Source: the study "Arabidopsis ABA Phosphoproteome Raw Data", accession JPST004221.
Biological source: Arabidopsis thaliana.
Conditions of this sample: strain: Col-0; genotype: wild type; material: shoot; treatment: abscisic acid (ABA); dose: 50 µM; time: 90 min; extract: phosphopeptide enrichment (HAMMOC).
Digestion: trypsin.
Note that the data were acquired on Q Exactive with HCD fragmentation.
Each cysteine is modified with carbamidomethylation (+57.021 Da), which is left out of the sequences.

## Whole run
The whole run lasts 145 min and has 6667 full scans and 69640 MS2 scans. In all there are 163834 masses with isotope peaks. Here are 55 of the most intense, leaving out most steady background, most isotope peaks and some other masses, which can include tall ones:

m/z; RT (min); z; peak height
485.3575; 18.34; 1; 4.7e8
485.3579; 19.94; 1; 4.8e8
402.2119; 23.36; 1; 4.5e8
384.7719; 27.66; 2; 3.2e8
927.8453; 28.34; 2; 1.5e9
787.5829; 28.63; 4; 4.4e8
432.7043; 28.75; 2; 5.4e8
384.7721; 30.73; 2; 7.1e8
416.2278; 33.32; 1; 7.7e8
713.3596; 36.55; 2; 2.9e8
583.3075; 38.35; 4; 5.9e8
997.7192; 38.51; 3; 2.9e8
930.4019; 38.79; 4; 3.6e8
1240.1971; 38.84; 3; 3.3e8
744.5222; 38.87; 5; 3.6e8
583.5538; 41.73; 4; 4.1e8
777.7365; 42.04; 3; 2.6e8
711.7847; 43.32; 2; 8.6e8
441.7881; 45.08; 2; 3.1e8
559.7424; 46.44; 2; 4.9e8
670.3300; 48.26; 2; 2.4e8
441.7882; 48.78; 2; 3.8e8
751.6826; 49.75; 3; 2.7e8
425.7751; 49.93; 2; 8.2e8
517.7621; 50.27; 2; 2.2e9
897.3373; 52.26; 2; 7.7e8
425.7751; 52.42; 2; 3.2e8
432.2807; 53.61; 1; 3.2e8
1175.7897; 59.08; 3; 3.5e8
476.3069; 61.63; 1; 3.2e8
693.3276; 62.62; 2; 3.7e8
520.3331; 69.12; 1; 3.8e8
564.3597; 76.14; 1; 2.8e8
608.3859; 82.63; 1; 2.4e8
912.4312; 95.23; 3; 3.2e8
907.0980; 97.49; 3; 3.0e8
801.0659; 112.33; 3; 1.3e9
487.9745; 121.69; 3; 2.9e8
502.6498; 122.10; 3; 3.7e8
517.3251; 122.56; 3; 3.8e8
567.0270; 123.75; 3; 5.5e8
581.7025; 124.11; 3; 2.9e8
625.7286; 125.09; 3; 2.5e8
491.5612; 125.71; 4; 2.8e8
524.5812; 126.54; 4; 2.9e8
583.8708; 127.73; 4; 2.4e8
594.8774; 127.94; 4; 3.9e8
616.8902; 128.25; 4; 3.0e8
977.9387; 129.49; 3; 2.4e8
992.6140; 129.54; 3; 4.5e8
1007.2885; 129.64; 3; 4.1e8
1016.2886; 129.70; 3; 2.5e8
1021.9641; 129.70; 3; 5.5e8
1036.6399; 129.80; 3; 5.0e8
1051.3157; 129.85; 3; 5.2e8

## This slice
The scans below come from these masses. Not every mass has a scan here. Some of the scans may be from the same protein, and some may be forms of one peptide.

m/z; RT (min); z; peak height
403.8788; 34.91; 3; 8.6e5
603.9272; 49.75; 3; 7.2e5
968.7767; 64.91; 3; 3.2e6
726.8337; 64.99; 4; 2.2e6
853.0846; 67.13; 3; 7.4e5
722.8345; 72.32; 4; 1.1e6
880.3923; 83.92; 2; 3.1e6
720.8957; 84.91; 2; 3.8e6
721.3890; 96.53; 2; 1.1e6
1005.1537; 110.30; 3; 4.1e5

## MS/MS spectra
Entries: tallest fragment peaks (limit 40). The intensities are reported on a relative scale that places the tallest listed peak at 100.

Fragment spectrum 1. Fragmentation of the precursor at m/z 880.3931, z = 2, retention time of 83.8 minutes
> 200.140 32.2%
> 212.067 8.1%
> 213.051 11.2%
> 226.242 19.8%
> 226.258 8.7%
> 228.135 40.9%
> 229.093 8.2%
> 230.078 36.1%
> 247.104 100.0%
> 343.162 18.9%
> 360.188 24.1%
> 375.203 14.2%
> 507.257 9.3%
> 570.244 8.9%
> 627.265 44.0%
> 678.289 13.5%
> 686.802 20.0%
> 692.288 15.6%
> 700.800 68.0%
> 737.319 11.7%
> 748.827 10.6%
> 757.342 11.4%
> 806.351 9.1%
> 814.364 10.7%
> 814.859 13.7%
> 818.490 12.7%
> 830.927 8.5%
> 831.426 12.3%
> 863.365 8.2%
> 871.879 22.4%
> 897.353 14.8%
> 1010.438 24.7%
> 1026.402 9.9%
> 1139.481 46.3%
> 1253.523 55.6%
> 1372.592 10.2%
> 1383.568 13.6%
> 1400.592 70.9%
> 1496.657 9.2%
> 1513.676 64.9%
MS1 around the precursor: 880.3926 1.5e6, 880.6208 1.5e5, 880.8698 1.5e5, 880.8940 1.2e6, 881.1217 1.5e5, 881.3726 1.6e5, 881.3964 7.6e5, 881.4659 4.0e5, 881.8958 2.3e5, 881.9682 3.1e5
Identified fragments: y2 +NN = 247.104; y3 +L = 360.188; y4 +F = 507.257; b2 +NL = 228.135; b3 +D = 343.162; b6 +QEH = 737.319; b7 +C = 897.353; b8 +L = 1010.438; b9 +E = 1139.481; b9^2 = 570.244; b10 +N = 1253.523; b10^2 = 627.265; b11 +F = 1400.592; b11^2 = 700.800; b12 +L = 1513.676; b12^2 = 757.342; b13^2 +N = 814.364; y2-H2O = 229.093; y2-NH3 = 230.078; y13-NH3^2 = 814.859; b11-NH3 = 1383.568; b11-NH3^2 = 692.288; b12-NH3 = 1496.657; b12-NH3^2 = 748.827; a2 = 200.140; a11 = 1372.592; p-NH3^2 = 871.879; int NFL = 375.203
Rank 1: NLDQEHCLENFLNN, firm
Source protein: Protein DOWNY MILDEW RESISTANCE 6 (DMR6, Q9FLV0)

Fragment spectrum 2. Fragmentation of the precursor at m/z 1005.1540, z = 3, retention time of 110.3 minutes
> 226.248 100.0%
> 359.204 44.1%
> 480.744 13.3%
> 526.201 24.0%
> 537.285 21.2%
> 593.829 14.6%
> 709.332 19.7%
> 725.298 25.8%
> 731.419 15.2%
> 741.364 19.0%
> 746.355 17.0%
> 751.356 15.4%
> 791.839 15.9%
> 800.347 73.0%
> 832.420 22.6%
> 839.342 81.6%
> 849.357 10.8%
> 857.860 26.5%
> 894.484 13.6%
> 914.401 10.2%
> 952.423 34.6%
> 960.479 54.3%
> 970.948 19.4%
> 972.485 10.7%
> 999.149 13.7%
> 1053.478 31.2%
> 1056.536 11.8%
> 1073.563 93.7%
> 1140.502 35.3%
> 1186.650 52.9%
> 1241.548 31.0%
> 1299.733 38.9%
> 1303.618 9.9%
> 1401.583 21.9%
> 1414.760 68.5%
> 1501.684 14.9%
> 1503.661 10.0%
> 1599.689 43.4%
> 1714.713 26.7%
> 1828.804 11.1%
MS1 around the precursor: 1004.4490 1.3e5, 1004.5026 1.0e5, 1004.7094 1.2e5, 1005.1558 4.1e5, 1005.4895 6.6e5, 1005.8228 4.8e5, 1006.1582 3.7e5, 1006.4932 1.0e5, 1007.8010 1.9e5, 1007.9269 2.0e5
Identified fragments: y3 +PSR = 359.204; y4 +S[Phospho] = 526.201; y6 +AQ = 725.298; y7 +N = 839.342; y8 +I = 952.423; y9 +T = 1053.478; y10 +S = 1140.502; y11 +T = 1241.548; y12 +C = 1401.583; y14 +PT = 1599.689; y14^2 = 800.347; y15 +D = 1714.713; y15^2 = 857.860; y16^2 +I = 914.401; y17^2 +I = 970.948; b7 = 832.420; b8 +Q = 960.479; b8^2 = 480.744; b9 +I = 1073.563; b9^2 = 537.285; b10 +I = 1186.650; b10^2 = 593.829; b11 +I = 1299.733; b12 +D = 1414.760; y7-H3PO4 = 741.364; y12-H3PO4 = 1303.618; y14-H3PO4^2 = 751.356; y14-NH3^2 = 791.839; b9-NH3 = 1056.536; p-H3PO4^3 = 972.485; p-H2O^3 = 999.149
Rank 1: AKEENFLQIIIDPTCTSTINAQS[Phospho]PSR, firm
Source protein: Disease resistance protein RPP8 (RPP8, Q8W4J9)

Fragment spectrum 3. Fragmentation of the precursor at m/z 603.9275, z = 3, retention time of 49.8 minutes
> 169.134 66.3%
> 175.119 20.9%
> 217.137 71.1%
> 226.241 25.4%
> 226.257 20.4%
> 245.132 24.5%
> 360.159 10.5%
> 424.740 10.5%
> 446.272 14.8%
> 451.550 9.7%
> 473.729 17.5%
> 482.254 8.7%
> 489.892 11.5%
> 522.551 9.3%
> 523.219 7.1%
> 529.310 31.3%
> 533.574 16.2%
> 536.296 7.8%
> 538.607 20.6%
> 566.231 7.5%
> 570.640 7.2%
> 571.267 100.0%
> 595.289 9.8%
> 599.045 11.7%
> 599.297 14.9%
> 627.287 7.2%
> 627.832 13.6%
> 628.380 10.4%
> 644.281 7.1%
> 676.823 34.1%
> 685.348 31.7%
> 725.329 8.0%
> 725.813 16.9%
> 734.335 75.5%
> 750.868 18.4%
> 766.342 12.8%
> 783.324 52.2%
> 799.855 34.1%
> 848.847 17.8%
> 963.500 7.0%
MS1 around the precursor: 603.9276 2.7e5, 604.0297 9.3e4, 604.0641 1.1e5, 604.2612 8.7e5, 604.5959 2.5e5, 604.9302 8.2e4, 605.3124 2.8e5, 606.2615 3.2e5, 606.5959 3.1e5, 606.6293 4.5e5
Identified fragments: y1 +R = 175.119; y4 +TAV = 446.272; y5 +T[Phospho] = 627.287; y10^2 = 644.281; y11^2 +Y = 725.813; y12^2 +D = 783.324; y12^3 = 522.551; y13^2 +M = 848.847; y13^3 = 566.231; b2 +LM = 245.132; b3 +D = 360.159; b4 +Y = 523.219; b6 +KD = 766.342; y5-H3PO4 = 529.310; y6-H3PO4 = 628.380; y8-H3PO4^2 = 473.729; y10-H3PO4^2 = 595.289; y11-H3PO4^2 = 676.823; y12-H3PO4^2 = 734.335; y13-H3PO4^2 = 799.855; a2 = 217.137; p-H3PO4^3 = 571.267
Rank 1: LMDYKDT[Phospho]HVT[Phospho]TAVR, firm
Source protein: BRASSINOSTEROID INSENSITIVE 1-associated receptor kinase 1 (BAK1, Q94F62) (or a close relative)

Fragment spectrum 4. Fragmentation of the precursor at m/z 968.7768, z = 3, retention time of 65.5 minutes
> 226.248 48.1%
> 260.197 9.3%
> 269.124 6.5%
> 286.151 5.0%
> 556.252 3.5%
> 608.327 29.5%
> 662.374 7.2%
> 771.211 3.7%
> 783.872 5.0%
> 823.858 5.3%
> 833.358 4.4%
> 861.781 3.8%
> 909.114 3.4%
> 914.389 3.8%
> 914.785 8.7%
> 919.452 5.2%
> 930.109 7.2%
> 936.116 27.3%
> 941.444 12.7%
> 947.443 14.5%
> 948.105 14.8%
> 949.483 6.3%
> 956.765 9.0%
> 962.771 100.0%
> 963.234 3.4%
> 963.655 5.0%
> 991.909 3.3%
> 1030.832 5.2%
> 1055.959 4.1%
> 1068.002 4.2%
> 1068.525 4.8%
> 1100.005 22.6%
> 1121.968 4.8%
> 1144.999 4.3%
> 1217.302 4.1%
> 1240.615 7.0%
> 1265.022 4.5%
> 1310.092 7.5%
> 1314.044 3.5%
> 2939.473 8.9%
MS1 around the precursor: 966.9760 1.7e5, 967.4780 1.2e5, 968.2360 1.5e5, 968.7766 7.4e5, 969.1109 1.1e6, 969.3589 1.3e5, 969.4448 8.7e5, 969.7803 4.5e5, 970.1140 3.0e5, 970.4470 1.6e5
Identified fragments: y2 +LK = 260.197; y6 = 662.374; y9 +TAD = 949.483; y11 +YQ = 1240.615; y20^2 = 1100.005; y23^2 +PRS[Phospho] = 1310.092; b2 +ER = 286.151; b15^2 = 914.389; b19^2 = 1121.968; b2-NH3 = 269.124; b5-H3PO4 = 608.327; b14-H3PO4^2 = 783.872; b14-H2O^2 = 823.858; b18-NH3^2 = 1055.959; b22-NH3^2 = 1265.022; b23-H2O^2 = 1314.044; p-H3PO4^3 = 936.116; p-CH4SO^3 = 947.443; p-H2O^3 = 962.771
Rank 1: ERPRS[Phospho]PPTNSLSM[Oxidation]DYQTADSESVLK, good
Source protein: Topless-related protein 4 (TPR4, Q27GK7)

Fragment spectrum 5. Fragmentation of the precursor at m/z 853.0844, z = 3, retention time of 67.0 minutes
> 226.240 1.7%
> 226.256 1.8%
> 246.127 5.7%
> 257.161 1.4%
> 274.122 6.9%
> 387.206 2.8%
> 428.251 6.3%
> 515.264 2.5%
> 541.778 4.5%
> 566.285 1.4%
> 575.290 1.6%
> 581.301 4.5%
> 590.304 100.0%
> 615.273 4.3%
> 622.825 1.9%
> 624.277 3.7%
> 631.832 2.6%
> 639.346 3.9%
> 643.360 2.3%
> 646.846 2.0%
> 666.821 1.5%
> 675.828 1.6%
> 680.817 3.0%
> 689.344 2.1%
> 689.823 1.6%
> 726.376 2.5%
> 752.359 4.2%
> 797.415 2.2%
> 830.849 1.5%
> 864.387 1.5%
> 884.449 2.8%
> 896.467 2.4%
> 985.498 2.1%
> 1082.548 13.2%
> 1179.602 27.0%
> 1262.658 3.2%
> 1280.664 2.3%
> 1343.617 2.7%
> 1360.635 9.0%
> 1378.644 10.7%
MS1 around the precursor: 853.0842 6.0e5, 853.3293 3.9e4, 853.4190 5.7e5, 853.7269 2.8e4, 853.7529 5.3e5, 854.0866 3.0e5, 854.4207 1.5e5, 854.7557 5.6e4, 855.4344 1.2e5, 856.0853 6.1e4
Identified fragments: y4 = 428.251; y6 +PN = 639.346; y7 +S = 726.376; y8 +A = 797.415; y9 +S = 884.449; y10 +T = 985.498; y11 +P = 1082.548; y11^2 = 541.778; y12 +P = 1179.602; y12^2 = 590.304; y13^2 +L = 646.846; b2 +CL = 274.122; b3 +L = 387.206; b4 +Q = 515.264; b5 +K = 643.360; b12 = 1378.644; b12^2 = 689.823; y12-H2O^2 = 581.301; b8-H3PO4 = 896.467; b11-H2O^2 = 624.277; b12-H3PO4 = 1280.664; b12-H2O = 1360.635; b12-H2O^2 = 680.817; a2 = 246.127; int QK = 257.161
Rank 1: CLLQKPSS[Phospho]PSSLPPTSASPNPPSK, fair; CLLQKPS[Phospho]SPSSLPPTSASPNPPSK, speculative; CLLQKPSSPS[Phospho]SLPPTSASPNPPSK, speculative
Source protein: Cyclin-dependent kinase inhibitor 4 (KRP4, Q8GYJ3)

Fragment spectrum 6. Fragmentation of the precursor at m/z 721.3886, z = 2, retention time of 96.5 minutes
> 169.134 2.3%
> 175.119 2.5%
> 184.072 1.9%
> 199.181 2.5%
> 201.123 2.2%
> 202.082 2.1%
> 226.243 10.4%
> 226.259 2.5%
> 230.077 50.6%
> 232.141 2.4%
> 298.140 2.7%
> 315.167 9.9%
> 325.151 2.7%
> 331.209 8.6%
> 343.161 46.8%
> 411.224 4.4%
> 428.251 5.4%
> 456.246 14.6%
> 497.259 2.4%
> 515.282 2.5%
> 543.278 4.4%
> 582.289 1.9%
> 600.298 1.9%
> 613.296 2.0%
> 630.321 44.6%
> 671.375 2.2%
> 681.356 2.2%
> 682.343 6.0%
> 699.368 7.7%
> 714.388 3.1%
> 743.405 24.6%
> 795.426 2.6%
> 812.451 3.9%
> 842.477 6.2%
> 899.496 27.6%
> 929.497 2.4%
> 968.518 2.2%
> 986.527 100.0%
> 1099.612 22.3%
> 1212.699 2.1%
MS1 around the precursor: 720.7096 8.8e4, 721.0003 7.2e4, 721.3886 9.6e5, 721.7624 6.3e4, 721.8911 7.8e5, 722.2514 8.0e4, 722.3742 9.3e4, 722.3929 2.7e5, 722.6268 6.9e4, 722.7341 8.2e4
Identified fragments: y1 +R = 175.119; y2 +G = 232.141; y3 +V = 331.209; y6 +PSD = 630.321; y7 +I = 743.405; y8 +V = 842.477; y9 +G = 899.496; y10 +S = 986.527; y11 +I = 1099.612; y12 +L = 1212.699; b2 +NN[Deamidated] = 230.077; b3 +L = 343.161; b4 +I = 456.246; b5 +S = 543.278; b6 +G = 600.298; b7 +V = 699.368; b8 +I = 812.451; y6-NH3 = 613.296; y10-H2O = 968.518; b3-H2O = 325.151; b6-H2O = 582.289; b7-H2O = 681.356; b7-NH3 = 682.343; b8-NH3 = 795.426; a2 = 202.082; a3 = 315.167; a4 = 428.251; a5 = 515.282; a7 = 671.375; int IS = 201.123
Rank 1: NN[Deamidated]LISGVIPSDVGR, tentative; N[Deamidated]NLISGVIPSDVGR, speculative
Source protein: Leucine-rich repeat-containing N-terminal plant-type domain-containing protein (AN1_LOCUS13511, A0A654F948)

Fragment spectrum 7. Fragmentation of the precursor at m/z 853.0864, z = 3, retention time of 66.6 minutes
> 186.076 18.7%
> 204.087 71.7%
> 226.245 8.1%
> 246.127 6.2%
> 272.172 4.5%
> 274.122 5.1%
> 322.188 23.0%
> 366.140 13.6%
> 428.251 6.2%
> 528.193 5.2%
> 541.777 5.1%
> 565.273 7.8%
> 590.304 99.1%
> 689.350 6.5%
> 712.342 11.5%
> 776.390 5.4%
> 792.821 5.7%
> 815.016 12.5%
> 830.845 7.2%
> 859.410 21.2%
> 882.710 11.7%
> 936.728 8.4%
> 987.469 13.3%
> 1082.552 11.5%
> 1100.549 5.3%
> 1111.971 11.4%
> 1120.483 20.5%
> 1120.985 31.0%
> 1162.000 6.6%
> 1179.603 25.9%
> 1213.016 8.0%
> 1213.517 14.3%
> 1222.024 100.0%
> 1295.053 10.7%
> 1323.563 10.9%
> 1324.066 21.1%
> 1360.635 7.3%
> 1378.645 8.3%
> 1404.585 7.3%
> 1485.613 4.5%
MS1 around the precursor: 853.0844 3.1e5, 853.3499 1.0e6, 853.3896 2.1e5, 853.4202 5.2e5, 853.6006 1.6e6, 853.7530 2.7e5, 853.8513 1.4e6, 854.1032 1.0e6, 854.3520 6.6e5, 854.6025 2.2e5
Identified fragments: y4 = 428.251; y11 = 1082.552; y11^2 = 541.777; y12 +P = 1179.603; y12^2 = 590.304; b2 +CL = 274.122; b5^2 +LQK = 322.188; b12 = 1378.645; b12-H2O = 1360.635; a2 = 246.127
Rank 1: CLLQKPSS[Phospho]PSSLPPTSASPNPPSK, tentative; CLLQKPS[Phospho]SPSSLPPTSASPNPPSK, speculative; CLLQKPSSPS[Phospho]SLPPTSASPNPPSK, speculative
Source protein: Cyclin-dependent kinase inhibitor 4 (KRP4, Q8GYJ3), if the peptide is right

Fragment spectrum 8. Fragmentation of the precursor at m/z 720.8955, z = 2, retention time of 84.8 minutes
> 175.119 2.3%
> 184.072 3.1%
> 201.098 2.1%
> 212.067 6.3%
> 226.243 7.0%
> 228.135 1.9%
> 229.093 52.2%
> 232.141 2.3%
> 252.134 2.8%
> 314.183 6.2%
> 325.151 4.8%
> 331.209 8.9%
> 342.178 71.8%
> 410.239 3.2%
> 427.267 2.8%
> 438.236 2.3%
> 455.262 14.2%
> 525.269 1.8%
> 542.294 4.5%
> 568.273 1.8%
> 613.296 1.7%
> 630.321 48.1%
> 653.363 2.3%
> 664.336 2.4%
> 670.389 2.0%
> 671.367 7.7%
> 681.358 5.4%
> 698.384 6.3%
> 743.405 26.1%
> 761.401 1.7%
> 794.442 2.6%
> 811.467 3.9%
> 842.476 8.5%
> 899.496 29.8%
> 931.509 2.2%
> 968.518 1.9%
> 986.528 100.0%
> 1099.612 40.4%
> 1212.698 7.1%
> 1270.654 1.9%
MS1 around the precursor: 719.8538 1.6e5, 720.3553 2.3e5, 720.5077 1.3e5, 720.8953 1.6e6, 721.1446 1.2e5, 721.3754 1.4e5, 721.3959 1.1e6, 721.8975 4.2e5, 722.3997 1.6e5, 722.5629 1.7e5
Identified fragments: y1 +R = 175.119; y2 +G = 232.141; y3 +V = 331.209; y6 +PSD = 630.321; y7 +I = 743.405; y8 +V = 842.476; y9 +G = 899.496; y10 +S = 986.528; y11 +I = 1099.612; y12 +L = 1212.698; b2 +NN = 229.093; b3 +L = 342.178; b4 +I = 455.262; b5 +S = 542.294; b7 +GV = 698.384; b8 +I = 811.467; y6-NH3 = 613.296; y10-H2O = 968.518; b2-NH3 = 212.067; b3-NH3 = 325.151; b4-NH3 = 438.236; b5-NH3 = 525.269; b7-NH3 = 681.358; b8-NH3 = 794.442; a2 = 201.098; a3 = 314.183; a4 = 427.267; a7 = 670.389; int NL = 228.135
Rank 1: NNLISGVIPSDVGR, firm
Source protein: Leucine-rich repeat-containing N-terminal plant-type domain-containing protein (AN1_LOCUS13511, A0A654F948)

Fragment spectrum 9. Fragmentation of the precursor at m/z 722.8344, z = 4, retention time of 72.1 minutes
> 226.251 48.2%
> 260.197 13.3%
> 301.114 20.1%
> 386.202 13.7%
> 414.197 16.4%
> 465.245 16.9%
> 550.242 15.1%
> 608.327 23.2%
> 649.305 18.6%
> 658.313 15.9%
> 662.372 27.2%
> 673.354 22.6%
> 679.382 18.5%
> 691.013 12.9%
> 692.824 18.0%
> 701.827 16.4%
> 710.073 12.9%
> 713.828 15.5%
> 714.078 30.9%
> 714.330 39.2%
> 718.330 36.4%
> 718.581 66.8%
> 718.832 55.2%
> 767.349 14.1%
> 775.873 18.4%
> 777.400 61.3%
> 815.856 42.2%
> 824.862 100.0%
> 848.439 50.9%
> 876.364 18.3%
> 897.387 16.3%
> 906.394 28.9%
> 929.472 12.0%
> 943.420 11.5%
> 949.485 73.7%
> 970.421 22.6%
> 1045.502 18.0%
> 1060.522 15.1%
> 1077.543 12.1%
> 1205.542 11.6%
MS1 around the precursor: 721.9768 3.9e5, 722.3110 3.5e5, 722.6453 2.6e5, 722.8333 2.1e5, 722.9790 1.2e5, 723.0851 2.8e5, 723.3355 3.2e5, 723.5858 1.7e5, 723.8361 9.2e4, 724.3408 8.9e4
Compared with scan 4, the neutral mass is about 16.00 Da lighter. Recurring here: that scan's y2, y6 and y9. Shifted by that mass, divided by the ion's charge: scan 4's b15^2 to 906.394.
Identified fragments: y2 +LK = 260.197; y6 = 662.372; y7 +D = 777.400; y8 +A = 848.439; y9 +T = 949.485; y10 +Q = 1077.543; b11^2 = 658.313; b12^2 +S = 701.827; b13^2 +M = 767.349; b14^2 +D = 824.862; b14^3 = 550.242; b15^2 +Y = 906.394; b16^2 +Q = 970.421; y10-NH3 = 1060.522; b5-H3PO4 = 608.327; b11-H2O^2 = 649.305; b12-H2O^2 = 692.824; b14-H3PO4^2 = 775.873; b14-H2O^2 = 815.856; b15-H2O^2 = 897.387; p-H2O^4 = 718.330; p-NH3^4 = 718.581; p-NH3^4 iso1 = 718.832
Rank 1: ERPRS[Phospho]PPTNSLSMDYQTADSESVLK, fair; ERPRSPPTNS[Phospho]LSMDYQTADSESVLK, speculative
Source protein: Topless-related protein 4 (TPR4, Q27GK7)

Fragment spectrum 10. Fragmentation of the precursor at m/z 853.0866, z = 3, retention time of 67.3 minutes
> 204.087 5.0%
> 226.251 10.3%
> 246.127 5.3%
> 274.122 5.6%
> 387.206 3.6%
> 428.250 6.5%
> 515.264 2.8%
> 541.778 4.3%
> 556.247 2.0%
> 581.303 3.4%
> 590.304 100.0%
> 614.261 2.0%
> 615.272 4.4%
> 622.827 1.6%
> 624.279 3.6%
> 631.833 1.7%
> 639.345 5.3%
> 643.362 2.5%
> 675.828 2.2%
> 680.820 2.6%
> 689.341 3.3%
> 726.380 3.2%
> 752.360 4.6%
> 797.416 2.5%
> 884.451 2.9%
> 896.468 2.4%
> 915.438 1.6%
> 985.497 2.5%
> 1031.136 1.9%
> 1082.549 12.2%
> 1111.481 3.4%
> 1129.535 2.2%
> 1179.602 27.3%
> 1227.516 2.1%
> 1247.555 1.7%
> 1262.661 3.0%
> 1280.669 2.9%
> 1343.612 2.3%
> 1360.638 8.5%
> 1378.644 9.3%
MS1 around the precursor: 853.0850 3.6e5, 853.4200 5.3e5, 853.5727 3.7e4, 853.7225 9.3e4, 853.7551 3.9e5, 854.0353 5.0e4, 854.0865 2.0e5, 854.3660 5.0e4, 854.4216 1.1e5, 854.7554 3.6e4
Identified fragments: y4 = 428.250; y6 +PN = 639.345; y7 +S = 726.380; y8 +A = 797.416; y9 +S = 884.451; y10 +T = 985.497; y11 +P = 1082.549; y11^2 = 541.778; y12 +P = 1179.602; y12^2 = 590.304; b2 +CL = 274.122; b3 +L = 387.206; b4 +Q = 515.264; b5 +K = 643.362; b12 = 1378.644; y12-H2O^2 = 581.303; b8-H3PO4 = 896.468; b11-H2O = 1247.555; b11-H2O^2 = 624.279; b12-H3PO4 = 1280.669; b12-H2O = 1360.638; b12-H2O^2 = 680.820; a2 = 246.127
Rank 1: CLLQKPSS[Phospho]PSSLPPTSASPNPPSK, fair; CLLQKPS[Phospho]SPSSLPPTSASPNPPSK, speculative; CLLQKPSSPS[Phospho]SLPPTSASPNPPSK, speculative
Source protein: Cyclin-dependent kinase inhibitor 4 (KRP4, Q8GYJ3)

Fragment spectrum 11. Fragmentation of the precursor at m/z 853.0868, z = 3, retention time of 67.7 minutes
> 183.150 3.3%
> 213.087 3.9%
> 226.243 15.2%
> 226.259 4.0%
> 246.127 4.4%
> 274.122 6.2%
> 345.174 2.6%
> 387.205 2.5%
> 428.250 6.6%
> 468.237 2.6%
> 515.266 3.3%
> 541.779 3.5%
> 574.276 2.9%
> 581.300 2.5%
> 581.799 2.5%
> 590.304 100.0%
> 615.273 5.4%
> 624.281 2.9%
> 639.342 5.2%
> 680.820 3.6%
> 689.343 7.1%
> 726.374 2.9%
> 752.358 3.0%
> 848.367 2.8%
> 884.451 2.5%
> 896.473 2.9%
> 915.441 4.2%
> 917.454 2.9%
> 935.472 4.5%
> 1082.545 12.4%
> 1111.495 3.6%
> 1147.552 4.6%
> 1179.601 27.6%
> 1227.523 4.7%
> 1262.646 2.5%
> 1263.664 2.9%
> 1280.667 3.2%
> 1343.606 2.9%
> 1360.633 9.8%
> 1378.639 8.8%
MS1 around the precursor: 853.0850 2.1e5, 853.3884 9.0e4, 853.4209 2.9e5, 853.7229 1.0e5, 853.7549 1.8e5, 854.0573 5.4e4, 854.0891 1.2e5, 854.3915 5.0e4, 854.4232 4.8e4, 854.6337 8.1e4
Identified fragments: y4 = 428.250; y6 +PN = 639.342; y7 +S = 726.374; y9 +SA = 884.451; y11 +PT = 1082.545; y11^2 = 541.779; y12 +P = 1179.601; y12^2 = 590.304; b2 +CL = 274.122; b3 +L = 387.205; b4 +Q = 515.266; b12 = 1378.639; y12-H2O^2 = 581.300; y12-NH3^2 = 581.799; b8-H3PO4 = 896.473; b11-H2O^2 = 624.281; b12-H3PO4 = 1280.667; b12-H2O = 1360.633; b12-H2O^2 = 680.820; a2 = 246.127
Rank 1: CLLQKPSS[Phospho]PSSLPPTSASPNPPSK, tentative; CLLQKPS[Phospho]SPSSLPPTSASPNPPSK, speculative; CLLQKPSSPS[Phospho]SLPPTSASPNPPSK, speculative
Source protein: Cyclin-dependent kinase inhibitor 4 (KRP4, Q8GYJ3)

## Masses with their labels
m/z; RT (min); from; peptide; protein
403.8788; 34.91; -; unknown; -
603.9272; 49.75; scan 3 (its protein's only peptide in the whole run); LMDYKDT[Phospho]HVT[Phospho]TAVR; BAK1 (or a close relative) (rests on one peptide)
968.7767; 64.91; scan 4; ERPRS[Phospho]PPTNSLSM[Oxidation]DYQTADSESVLK; TPR4
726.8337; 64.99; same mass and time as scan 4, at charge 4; ERPRS[Phospho]PPTNSLSM[Oxidation]DYQTADSESVLK; TPR4
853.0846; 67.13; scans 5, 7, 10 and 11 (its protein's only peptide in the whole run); CLLQKPSS[Phospho]PSSLPPTSASPNPPSK (site uncertain); KRP4 (rests on one peptide)
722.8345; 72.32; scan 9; ERPRS[Phospho]PPTNSLSMDYQTADSESVLK (site uncertain); TPR4
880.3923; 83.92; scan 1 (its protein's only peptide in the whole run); NLDQEHCLENFLNN; DMR6 (rests on one peptide)
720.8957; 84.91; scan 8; NNLISGVIPSDVGR; Leucine-rich repeat-containing N-terminal plant-type domain-containing protein (A0A654F948)
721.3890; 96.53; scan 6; NN[Deamidated]LISGVIPSDVGR (site uncertain); Leucine-rich repeat-containing N-terminal plant-type domain-containing protein (A0A654F948)
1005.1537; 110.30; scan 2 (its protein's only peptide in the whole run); AKEENFLQIIIDPTCTSTINAQS[Phospho]PSR; RPP8 (rests on one peptide)